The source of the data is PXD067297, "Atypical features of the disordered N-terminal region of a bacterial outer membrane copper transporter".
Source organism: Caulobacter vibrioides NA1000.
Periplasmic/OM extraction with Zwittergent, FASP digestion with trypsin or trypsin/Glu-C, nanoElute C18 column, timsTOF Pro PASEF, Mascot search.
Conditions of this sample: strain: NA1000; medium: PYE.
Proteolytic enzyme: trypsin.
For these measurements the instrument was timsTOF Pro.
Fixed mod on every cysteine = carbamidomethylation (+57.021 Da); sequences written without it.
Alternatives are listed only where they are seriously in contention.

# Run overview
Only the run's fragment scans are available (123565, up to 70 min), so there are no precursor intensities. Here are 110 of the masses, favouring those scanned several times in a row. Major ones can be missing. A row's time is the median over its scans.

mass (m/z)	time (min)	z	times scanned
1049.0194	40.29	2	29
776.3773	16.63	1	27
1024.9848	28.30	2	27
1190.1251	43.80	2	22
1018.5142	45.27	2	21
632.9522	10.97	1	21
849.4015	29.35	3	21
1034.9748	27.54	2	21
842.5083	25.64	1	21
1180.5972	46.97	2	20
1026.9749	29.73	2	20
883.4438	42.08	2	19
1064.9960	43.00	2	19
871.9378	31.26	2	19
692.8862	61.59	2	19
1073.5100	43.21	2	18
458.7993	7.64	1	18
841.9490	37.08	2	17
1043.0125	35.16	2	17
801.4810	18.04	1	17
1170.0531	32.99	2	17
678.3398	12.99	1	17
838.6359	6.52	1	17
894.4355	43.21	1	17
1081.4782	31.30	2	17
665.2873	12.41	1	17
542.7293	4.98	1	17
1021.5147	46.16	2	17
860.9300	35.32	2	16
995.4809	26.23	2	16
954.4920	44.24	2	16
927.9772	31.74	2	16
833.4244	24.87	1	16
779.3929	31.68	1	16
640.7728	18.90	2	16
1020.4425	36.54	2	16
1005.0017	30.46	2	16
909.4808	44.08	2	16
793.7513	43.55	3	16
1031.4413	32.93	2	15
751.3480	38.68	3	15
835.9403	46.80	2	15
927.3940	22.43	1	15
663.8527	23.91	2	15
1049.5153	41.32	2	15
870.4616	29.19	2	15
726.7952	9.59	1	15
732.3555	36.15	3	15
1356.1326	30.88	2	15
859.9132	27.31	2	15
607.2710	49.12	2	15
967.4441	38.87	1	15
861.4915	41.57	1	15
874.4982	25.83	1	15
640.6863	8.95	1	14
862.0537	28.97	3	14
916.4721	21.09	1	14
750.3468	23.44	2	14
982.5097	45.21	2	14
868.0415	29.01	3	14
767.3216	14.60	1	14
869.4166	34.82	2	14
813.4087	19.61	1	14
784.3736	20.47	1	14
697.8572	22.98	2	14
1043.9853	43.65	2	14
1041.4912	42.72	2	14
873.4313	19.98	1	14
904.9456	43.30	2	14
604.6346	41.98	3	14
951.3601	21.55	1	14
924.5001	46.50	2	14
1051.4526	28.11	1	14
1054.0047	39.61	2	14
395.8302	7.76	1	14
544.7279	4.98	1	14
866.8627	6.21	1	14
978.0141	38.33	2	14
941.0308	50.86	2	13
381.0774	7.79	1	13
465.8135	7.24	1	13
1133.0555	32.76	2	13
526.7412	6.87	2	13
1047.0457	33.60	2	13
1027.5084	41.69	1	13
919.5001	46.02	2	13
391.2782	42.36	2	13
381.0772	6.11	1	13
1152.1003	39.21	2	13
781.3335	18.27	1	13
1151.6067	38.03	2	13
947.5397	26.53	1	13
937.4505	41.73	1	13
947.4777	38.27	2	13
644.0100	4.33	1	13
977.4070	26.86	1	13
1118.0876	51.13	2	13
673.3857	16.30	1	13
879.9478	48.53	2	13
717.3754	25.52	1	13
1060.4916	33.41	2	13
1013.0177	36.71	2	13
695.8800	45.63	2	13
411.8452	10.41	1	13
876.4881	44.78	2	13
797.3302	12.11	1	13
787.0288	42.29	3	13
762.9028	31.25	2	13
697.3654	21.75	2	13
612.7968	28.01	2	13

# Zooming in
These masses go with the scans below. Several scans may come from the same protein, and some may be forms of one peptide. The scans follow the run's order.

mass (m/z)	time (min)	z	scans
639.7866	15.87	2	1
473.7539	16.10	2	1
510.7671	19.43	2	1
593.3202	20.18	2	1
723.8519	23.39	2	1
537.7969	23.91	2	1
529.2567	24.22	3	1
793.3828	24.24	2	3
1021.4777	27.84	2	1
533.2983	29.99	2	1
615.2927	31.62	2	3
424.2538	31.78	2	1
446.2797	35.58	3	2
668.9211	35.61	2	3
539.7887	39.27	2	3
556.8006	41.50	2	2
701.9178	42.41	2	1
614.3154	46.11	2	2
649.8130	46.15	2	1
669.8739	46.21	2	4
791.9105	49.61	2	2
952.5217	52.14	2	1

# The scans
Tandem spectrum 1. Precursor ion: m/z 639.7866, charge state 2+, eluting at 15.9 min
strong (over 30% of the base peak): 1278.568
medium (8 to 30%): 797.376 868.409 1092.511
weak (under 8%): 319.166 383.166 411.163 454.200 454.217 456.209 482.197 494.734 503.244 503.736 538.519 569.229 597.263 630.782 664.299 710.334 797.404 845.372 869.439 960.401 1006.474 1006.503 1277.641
Assigned peaks: {"y3": 319.166, "y5": 597.263, "y6": 710.334, "y7": 797.376, "y8": 868.409, "y9^2": 503.244, "y10": 1092.511, "b4": 411.163, "b5": 482.197, "b6": 569.229, "b8": 845.372, "b9": 960.401, "y9-NH3^2": 494.734, "b7-H2O": 664.299, "a4": 383.166, "a5": 454.200, "prec-H2O^2": 630.782, "prec": 1278.568}
Best hit: ADSHASIYDGSR
Est. probability: 99%

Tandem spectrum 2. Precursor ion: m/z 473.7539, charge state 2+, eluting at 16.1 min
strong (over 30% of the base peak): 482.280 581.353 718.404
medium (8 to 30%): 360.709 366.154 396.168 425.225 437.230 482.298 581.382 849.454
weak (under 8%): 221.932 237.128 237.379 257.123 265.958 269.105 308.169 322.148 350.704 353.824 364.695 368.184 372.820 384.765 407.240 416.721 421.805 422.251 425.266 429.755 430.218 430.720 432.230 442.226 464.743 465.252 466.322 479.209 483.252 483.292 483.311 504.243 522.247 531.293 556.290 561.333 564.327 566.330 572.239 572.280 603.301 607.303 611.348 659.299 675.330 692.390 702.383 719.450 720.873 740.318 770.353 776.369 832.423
Assigned peaks: {"y3": 425.266, "y4": 482.280, "y5": 581.353, "y6": 718.404, "y7": 849.454, "y7^2": 425.225, "b3": 366.154, "b5": 522.247, "b6": 659.299, "y4-NH3": 465.252, "y5-NH3": 564.327, "y7-NH3": 832.423, "y7-NH3^2": 416.721, "b5-H2O": 504.243, "prec-H2O^2": 464.743, "int(MH)": 269.105, "int(GHL)": 308.169, "int(VGHL)": 407.240}
Best hit: PMHVGHLR
Est. probability: 90%

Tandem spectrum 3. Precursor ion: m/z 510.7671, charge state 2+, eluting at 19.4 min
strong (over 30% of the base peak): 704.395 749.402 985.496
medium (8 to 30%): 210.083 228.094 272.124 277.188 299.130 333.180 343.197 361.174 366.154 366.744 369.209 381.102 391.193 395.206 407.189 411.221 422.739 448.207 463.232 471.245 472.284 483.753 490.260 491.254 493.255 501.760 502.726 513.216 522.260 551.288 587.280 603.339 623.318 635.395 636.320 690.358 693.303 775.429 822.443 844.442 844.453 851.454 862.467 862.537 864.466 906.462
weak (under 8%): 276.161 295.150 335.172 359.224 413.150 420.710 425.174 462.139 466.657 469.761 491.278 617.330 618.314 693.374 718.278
Assigned peaks: {"y2": 276.161, "y3": 391.193, "y4": 490.260, "y5": 603.339, "y6": 704.395, "y7": 775.429, "y8": 862.467, "y8-H2O": 844.453, "b3-H2O": 228.094, "b4-H2O": 299.130, "prec-H2O^2": 501.760}
Best hit: GTSATIVDTR
Est. probability: 99%

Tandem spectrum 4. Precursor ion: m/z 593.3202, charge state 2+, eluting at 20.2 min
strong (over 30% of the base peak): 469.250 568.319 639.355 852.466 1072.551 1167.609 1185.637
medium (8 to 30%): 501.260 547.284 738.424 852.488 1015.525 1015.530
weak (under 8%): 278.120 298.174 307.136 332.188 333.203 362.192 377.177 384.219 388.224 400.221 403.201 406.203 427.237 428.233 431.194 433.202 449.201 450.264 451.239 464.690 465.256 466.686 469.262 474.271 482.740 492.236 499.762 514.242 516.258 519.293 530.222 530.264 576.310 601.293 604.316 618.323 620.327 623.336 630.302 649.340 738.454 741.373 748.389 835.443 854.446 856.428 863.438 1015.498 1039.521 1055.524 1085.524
Assigned peaks: {"y3": 332.188, "y4": 469.250, "y5": 568.319, "y6": 639.355, "y7": 738.424, "y8": 852.466, "y9": 1015.530, "y10": 1072.551, "b5": 547.284, "b6": 618.323, "b8": 854.446, "b10": 1039.521, "y4-H2O": 451.239, "y8-NH3": 835.443, "y10-NH3": 1055.524, "b4-NH3": 431.194, "b5-NH3": 530.264, "b6-NH3": 601.293, "a5": 519.293, "prec": 1185.637}
Best hit: LGYNVAVHGQK
Est. probability: 99%

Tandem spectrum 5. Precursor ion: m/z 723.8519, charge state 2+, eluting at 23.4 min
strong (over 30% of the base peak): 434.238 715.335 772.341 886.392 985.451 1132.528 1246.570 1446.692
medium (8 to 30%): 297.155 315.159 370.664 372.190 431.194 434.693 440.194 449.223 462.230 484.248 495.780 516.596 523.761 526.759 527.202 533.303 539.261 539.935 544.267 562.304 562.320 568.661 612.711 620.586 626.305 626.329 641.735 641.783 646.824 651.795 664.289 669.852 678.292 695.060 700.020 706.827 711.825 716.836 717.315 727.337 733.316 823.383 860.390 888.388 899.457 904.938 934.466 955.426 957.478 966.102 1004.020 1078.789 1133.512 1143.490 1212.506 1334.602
Assigned peaks: {"y4": 484.248, "y7": 772.341, "y8": 886.392, "y9": 985.451, "y10": 1132.528, "y11": 1246.570, "b4": 462.230, "y8-H2O^2": 434.693, "b3-H2O": 297.155, "b5-NH3": 544.267, "a4": 434.238, "prec-NH3^2": 715.335, "prec": 1446.692}
Best hit: LSNFVNSNSSSYK
Est. probability: 90%

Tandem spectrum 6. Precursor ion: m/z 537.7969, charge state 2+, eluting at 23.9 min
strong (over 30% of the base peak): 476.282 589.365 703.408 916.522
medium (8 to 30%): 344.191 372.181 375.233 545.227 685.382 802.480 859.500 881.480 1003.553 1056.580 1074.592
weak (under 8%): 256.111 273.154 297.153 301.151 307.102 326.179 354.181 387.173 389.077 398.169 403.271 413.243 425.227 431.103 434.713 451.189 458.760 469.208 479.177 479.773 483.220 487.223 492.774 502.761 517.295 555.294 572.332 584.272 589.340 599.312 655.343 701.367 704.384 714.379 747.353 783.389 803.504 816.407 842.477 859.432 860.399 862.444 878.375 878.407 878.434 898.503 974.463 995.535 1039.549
Assigned peaks: {"y3": 375.233, "y4": 476.282, "y5": 589.365, "y6": 703.408, "y7": 802.480, "y8": 859.500, "y9": 916.522, "y9^2": 458.760, "y10": 1003.553, "b5": 372.181, "b7": 599.312, "y5-NH3": 572.332, "y8-NH3": 842.477, "y9-H2O": 898.503, "b5-H2O": 354.181, "b6-NH3": 469.208, "b9-H2O": 783.389, "a5": 344.191, "prec": 1074.592, "int(SGGV)": 301.151}
Best hit: ASGGVNLTTVR
Est. probability: 99%

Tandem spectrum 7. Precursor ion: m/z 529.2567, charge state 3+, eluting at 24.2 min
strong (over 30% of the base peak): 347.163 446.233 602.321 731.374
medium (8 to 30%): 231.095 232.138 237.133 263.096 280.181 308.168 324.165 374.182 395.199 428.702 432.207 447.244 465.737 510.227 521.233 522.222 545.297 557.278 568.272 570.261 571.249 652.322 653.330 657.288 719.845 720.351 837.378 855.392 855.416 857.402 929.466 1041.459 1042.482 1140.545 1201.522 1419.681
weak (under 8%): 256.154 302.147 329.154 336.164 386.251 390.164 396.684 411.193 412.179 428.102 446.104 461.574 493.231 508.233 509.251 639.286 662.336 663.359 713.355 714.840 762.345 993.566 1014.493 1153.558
Assigned peaks: {"y2": 232.138, "y3": 347.163, "y4": 446.233, "y5": 545.297, "y6": 602.321, "y7": 731.374, "y9": 929.466, "y11": 1153.558, "y13^2": 662.336, "y14^2": 719.845, "b2": 263.096, "b5": 570.261, "b6": 657.288, "b6^2": 329.154, "b8": 855.392, "b10": 1041.459, "b10^2": 521.233, "b11": 1140.545, "y7-H2O": 713.355, "y11-H2O^2": 568.272, "y13-H2O^2": 653.330, "b6-H2O": 639.286, "b8-H2O": 837.378, "int(TE)": 231.095, "int(VH)": 237.133, "int(AVH)": 308.168, "int(VHS)": 324.165, "int(AVHS)": 395.199, "y14^2 iso1": 720.351}
Best hit: FDAVHSPTEGVVDGR
Est. probability: 99%

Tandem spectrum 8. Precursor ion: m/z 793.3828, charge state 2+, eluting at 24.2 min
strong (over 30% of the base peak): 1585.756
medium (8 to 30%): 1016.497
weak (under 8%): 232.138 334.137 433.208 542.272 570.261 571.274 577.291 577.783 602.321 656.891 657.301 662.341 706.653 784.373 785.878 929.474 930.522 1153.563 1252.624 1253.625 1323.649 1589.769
Same neutral mass as scan 7, at another charge and at about the same time. Shared peaks include scan 7's b5, b6, y2, y6, y9, y11 and y13^2.
Assigned peaks: {"y2": 232.138, "y6": 602.321, "y9": 929.474, "y10": 1016.497, "y11": 1153.563, "y11^2": 577.291, "y12": 1252.624, "y13": 1323.649, "y13^2": 662.341, "b3": 334.137, "b4": 433.208, "b5": 570.261, "b6": 657.301, "a5": 542.272, "prec-H2O^2": 784.373, "prec": 1585.756, "y12 iso1": 1253.625}
Best hit: FDAVHSPTEGVVDGR
Est. probability: 99%

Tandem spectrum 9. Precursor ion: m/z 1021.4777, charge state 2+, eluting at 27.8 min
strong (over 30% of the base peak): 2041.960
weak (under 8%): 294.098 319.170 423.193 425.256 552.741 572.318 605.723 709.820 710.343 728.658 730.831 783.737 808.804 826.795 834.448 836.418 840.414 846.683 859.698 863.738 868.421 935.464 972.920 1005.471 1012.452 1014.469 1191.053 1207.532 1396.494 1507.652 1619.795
Relative to scan 1, this peptide measures about 763.38 Da heavier. The peaks in common include that scan's y3, y6 and y8.
Assigned peaks: {"y3": 319.170, "y6": 710.343, "y8": 868.421, "y9": 1005.471, "y11": 1207.532, "y15": 1619.795, "y17^2": 935.464, "b4": 423.193, "prec": 2041.960}
Best hit: GDHLILDADSHASIYDGSR
Est. probability: 90%

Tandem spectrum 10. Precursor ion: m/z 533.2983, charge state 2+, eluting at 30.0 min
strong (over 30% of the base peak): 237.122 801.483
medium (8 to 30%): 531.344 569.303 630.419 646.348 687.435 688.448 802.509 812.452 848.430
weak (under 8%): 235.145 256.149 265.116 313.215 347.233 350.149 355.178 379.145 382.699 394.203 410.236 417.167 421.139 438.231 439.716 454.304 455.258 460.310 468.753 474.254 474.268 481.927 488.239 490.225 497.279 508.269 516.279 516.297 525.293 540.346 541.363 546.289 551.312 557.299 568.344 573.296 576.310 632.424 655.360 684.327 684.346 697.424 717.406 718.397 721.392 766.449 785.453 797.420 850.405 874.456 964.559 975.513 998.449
Assigned peaks: {"y3": 347.233, "y4": 460.310, "y5": 531.344, "y6": 630.419, "y7": 687.435, "y8": 801.483, "y9": 964.559, "b2": 265.116, "y9-NH3^2": 474.268, "a2": 237.122}
Best hit: TYNGVALLSK
Est. probability: 99%

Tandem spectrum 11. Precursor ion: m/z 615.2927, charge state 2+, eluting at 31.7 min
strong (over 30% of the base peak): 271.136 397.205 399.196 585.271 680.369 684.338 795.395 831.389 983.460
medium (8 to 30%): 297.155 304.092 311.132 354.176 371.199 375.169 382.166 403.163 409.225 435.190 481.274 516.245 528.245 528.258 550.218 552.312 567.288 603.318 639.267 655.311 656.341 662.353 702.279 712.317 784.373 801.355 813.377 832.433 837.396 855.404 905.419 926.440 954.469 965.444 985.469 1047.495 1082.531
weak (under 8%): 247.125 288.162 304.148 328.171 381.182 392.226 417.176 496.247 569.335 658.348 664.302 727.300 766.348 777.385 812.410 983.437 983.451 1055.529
Assigned peaks: {"y2": 247.125, "y3": 304.148, "y4": 435.190, "y5": 550.218, "y8": 831.389, "b4": 271.136, "b5": 399.196, "b6": 496.247, "b7": 567.288, "b8": 680.369, "b9": 795.395, "b10": 926.440, "b11": 983.460, "b12": 1082.531, "y4-H2O": 417.176, "y8-H2O": 813.377, "b5-H2O": 381.182, "b5-NH3": 382.166, "b8-H2O": 662.353, "b9-H2O": 777.385, "b11-H2O": 965.444, "int(AQP)": 297.155, "int(DMG)": 304.092, "int(PAID)": 397.205, "int(DMGV)": 403.163, "int(PAIDM)": 528.245, "int(PAIDMG)": 585.271}
Best hit: AGAAQPAIDMGVE
Est. probability: 99%

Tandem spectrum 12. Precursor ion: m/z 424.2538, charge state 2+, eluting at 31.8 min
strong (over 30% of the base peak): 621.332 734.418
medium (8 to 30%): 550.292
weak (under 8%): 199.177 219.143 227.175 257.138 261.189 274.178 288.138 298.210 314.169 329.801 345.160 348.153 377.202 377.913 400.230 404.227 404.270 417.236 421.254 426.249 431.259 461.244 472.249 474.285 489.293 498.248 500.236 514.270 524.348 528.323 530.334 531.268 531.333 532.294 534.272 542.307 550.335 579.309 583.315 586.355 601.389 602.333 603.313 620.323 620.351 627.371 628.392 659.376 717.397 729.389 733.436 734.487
Assigned peaks: {"y3": 421.254, "y4": 550.292, "y5": 621.332, "y6": 734.418, "b2": 227.175, "b3": 298.210, "y3-NH3": 404.227, "y6-NH3": 717.397, "a2": 199.177, "int(LAQ(deam))": 314.169, "int(AQ(deam)F)": 348.153}
Best hit: ILAQ(deam)FVR
Est. probability: 95%

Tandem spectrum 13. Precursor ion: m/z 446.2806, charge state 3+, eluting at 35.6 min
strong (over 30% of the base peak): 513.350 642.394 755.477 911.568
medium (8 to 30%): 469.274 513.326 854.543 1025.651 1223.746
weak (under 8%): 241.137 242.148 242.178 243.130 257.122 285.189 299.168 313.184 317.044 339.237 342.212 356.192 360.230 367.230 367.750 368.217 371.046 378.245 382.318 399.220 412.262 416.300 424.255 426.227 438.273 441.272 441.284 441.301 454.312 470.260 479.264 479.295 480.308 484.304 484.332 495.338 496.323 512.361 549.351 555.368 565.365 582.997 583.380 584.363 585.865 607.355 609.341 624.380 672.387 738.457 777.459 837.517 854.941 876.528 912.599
Assigned peaks: {"y3": 416.300, "y4": 513.350, "y5": 642.394, "y6": 755.477, "y6^2": 378.245, "y7": 854.543, "y8": 911.568, "y12": 1223.746, "b3": 242.148, "b4": 313.184, "y4-H2O": 495.338, "y4-NH3": 496.323, "y5-H2O": 624.380, "y6-NH3": 738.457, "y7-NH3": 837.517, "int(PLK)": 339.237, "int(GVIE)": 399.220}
Best hit: IGAALGVIEPLKR
Est. probability: 99%

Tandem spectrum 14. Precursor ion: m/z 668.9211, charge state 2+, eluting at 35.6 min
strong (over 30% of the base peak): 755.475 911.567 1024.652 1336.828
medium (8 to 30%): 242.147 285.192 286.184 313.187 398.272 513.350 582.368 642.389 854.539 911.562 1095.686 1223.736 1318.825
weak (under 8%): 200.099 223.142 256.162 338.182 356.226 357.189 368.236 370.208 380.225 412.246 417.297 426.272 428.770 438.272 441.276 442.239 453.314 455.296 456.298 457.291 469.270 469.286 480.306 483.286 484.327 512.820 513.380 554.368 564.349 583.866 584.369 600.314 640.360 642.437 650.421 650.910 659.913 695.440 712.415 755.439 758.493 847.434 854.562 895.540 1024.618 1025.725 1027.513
The same neutral mass as scan 13, at another charge and at about the same time. Shared peaks include that scan's b3, b4, y4, y5, y6, y7, y8 and y12.
Assigned peaks: {"y4": 513.350, "y5": 642.389, "y6": 755.475, "y7": 854.539, "y8": 911.567, "y9": 1024.652, "y9^2": 512.820, "y10": 1095.686, "y11^2": 583.866, "y12": 1223.736, "b3": 242.147, "b4": 313.187, "b5": 426.272, "b6": 483.286, "b7": 582.368, "b8": 695.440, "y2-NH3": 286.184, "b7-H2O": 564.349, "a4": 285.192, "a5": 398.272, "a6": 455.296, "a7": 554.368, "prec-H2O^2": 659.913, "prec": 1336.828, "y11^2 iso1": 584.369}
Best hit: IGAALGVIEPLKR
Est. probability: 99%

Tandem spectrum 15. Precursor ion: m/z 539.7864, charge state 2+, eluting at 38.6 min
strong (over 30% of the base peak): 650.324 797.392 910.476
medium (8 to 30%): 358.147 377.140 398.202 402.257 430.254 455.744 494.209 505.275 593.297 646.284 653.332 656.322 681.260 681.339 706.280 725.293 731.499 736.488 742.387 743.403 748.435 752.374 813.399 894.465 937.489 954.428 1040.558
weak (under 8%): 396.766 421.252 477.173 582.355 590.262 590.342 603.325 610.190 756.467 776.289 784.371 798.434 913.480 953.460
Assigned peaks: -
Best hit: no confident match

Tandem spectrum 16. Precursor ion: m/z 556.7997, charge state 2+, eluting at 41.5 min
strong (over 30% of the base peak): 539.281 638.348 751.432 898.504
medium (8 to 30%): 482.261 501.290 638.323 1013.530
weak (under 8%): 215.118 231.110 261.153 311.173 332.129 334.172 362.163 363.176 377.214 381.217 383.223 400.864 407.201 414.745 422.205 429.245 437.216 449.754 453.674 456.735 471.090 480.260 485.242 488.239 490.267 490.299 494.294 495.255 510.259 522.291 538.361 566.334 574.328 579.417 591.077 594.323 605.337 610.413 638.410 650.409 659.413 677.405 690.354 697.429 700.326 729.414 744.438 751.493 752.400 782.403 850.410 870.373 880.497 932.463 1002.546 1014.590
Assigned peaks: {"y3": 381.217, "y4": 482.261, "y5": 539.281, "y6": 638.348, "y7": 751.432, "y8": 898.504, "y8^2": 449.754, "y9": 1013.530, "b5": 574.328, "y8-H2O": 880.497, "a3": 334.172}
Best hit: VDFIVGTFSK
Est. probability: 99%

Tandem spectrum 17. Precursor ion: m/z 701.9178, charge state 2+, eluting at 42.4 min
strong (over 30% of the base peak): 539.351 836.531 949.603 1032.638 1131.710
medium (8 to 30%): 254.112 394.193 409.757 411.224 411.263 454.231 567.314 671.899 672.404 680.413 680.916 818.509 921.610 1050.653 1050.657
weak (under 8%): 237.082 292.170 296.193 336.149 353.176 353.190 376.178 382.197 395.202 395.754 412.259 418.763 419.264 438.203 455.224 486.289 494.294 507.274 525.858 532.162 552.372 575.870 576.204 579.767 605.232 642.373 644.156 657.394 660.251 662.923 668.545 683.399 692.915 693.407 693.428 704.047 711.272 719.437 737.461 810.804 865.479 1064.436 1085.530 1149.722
Assigned peaks: -
Best hit: no reliable match

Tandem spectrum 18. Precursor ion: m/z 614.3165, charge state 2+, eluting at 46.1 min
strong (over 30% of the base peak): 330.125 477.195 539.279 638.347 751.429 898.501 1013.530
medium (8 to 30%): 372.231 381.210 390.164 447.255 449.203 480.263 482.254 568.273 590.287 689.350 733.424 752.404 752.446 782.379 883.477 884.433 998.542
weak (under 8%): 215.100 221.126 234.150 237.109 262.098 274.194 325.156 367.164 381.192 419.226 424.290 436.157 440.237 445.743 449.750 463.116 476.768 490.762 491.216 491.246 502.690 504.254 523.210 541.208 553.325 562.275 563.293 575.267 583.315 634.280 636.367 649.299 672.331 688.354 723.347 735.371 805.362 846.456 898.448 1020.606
Against scan 16, the neutral mass is about 115.03 Da heavier. Recurring here: that scan's y3, y4, y5, y6, y7, y8, y8^2 and y9. Moved by the same mass: that scan's b5 to 689.350 (b6 here).
Assigned peaks: {"y3": 381.210, "y4": 482.254, "y5": 539.279, "y6": 638.347, "y7": 751.429, "y8": 898.501, "y8^2": 449.750, "y9": 1013.530, "b2": 215.100, "b3": 330.125, "b4": 477.195, "b5": 590.287, "b6": 689.350, "y7-H2O": 733.424, "a4": 449.203}
Best hit: DVDFIVGTFSK
Est. probability: 99%

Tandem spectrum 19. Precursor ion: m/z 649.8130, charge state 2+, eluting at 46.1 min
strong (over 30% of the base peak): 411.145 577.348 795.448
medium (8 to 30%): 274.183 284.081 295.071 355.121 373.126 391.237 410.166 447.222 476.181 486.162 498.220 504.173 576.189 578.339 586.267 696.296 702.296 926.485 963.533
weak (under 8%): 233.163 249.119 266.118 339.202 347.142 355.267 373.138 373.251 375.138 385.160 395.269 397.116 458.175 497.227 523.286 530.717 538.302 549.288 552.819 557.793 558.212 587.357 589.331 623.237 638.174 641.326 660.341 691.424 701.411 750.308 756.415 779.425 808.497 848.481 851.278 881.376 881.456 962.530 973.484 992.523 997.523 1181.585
Assigned peaks: {"y2": 274.183, "y3": 373.251, "y5": 577.348, "y7": 795.448, "y8": 926.485, "y9": 997.523, "b4": 373.138, "b5": 504.173, "b3-H2O": 284.081, "b4-H2O": 355.121, "b5-H2O": 486.162, "a5": 476.181}
Best hit: EGDAMFAGFVVR
Est. probability: 99%

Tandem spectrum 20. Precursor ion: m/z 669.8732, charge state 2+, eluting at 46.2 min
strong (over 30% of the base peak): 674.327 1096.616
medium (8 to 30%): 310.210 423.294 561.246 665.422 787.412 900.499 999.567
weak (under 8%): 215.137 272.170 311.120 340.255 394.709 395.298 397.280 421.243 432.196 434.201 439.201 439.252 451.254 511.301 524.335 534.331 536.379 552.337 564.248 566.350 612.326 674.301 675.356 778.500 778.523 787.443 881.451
Assigned peaks: {"y2": 272.170, "y3": 432.196, "y4": 561.246, "y5": 674.327, "y6": 787.412, "y7": 900.499, "y8": 999.567, "y9": 1096.616, "b4": 439.252, "b5": 552.337, "b6": 665.422, "b7": 778.500, "b4-H2O": 421.243, "b5-H2O": 534.331, "a2": 215.137, "int(PVL)": 310.210, "int(PVLL)": 423.294, "int(PVLLI)": 536.379}
Best hit: LEPVLLIECPR
Est. probability: 99%

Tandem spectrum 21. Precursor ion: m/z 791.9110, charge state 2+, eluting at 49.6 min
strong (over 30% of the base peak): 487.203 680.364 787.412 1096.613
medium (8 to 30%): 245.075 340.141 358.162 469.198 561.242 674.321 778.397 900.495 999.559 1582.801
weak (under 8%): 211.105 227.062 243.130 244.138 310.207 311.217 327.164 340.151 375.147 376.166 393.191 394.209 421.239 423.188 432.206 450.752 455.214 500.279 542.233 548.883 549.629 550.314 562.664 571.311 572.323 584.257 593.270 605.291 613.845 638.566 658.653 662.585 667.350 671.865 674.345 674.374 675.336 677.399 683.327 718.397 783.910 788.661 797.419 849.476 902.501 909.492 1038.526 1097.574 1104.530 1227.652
Compared with scan 20, the neutral mass is about 244.08 Da heavier. Shared peaks include scan 20's y3, y4, y5, y6, y7, y8 and y9. Moved by the same mass: that scan's b4 to 683.327 (b6 here), b6 to 909.492 (b8 here).
Assigned peaks: {"y3": 432.206, "y4": 561.242, "y5": 674.321, "y6": 787.412, "y6^2": 394.209, "y7": 900.495, "y7^2": 450.752, "y8": 999.559, "y8^2": 500.279, "y9": 1096.613, "b2": 245.075, "b3": 358.162, "b4": 487.203, "b5": 584.257, "b6": 683.327, "b8": 909.492, "b2-H2O": 227.062, "b3-H2O": 340.151, "b4-H2O": 469.198, "b7-H2O": 778.397, "prec": 1582.801, "int(DLEP)": 455.214}
Best hit: EDLEPVLLIECPR
Est. probability: 99%

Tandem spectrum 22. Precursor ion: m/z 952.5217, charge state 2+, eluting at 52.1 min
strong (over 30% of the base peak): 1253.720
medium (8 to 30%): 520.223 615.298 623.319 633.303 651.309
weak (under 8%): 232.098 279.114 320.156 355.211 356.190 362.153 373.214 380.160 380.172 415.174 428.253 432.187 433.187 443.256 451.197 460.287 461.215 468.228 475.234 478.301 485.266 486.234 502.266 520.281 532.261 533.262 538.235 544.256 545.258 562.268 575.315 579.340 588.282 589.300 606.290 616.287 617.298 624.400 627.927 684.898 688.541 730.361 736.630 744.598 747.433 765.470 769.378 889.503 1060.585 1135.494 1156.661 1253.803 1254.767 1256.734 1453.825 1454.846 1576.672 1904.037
Assigned peaks: {"y4": 460.287, "y7": 747.433, "y9": 889.503, "y12": 1156.661, "y13": 1253.720, "y15": 1453.825, "b2": 279.114, "b3": 380.160, "b4": 451.197, "b5": 538.235, "b6": 651.309, "y4-NH3": 443.256, "b3-H2O": 362.153, "b4-H2O": 433.187, "b5-H2O": 520.223, "b6-H2O": 633.303, "b7-H2O": 730.361, "a6": 623.319, "int(FTA)": 320.156}
Best hit: MFTASLPPAVAASTVTALR
Est. probability: 99%

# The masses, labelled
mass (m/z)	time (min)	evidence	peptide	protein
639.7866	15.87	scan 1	ADSHASIYDGSR	spt
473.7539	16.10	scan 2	PMHVGHLR	-
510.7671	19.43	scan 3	GTSATIVDTR	Probable nicotinate-nucleotide pyrophosphorylase [carboxylating] (A0A0H3CB69)
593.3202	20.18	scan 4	LGYNVAVHGQK	Exodeoxyribonuclease III (A0A0H3C856)
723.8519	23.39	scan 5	LSNFVNSNSSSYK	malA
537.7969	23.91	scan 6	ASGGVNLTTVR	Probable nicotinate-nucleotide pyrophosphorylase [carboxylating] (A0A0H3CB69)
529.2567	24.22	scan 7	FDAVHSPTEGVVDGR	spt
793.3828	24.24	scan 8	FDAVHSPTEGVVDGR	spt
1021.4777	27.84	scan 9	GDHLILDADSHASIYDGSR	spt
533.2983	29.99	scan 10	TYNGVALLSK	Exodeoxyribonuclease III (A0A0H3C856)
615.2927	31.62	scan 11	AGAAQPAIDMGVE	secB
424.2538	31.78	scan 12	ILAQ(deam)FVR	secB
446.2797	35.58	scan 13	IGAALGVIEPLKR	spt
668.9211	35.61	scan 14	IGAALGVIEPLKR	spt
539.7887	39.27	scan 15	not assigned	-
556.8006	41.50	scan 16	VDFIVGTFSK	spt
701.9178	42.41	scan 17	not assigned	-
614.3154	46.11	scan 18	DVDFIVGTFSK	spt
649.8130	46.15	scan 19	EGDAMFAGFVVR	Rieske (2Fe-2S) domain protein (A0A0H3C2M9)
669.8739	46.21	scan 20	LEPVLLIECPR	secB
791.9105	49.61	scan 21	EDLEPVLLIECPR	secB
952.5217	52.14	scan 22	MFTASLPPAVAASTVTALR	spt

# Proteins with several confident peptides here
- Scans 1, 7, 8, 9, 13, 14, 16, 18 and 22: 7 peptides of Serine palmitoyltransferase (spt, A0A0H3C7E9). These scans cover residues 29-43, 127-145, 234-244, 271-289 and 389-401 of its 404 residues.
- Scans 3 and 6: 2 peptides of Probable nicotinate-nucleotide pyrophosphorylase [carboxylating] (CCNA_03009, A0A0H3CB69). These scans cover residues 128-137 and 243-253 of its 282 residues.
- Scans 4 and 10: 2 peptides of Exodeoxyribonuclease III (CCNA_02090, A0A0H3C856). These scans cover residues 50-70 of its 262 residues.
- Scans 11, 12, 20 and 21: 4 peptides of Protein-export protein SecB (secB, B8GW20). These scans cover residues 23-29, 44-56 and 103-115 of its 163 residues.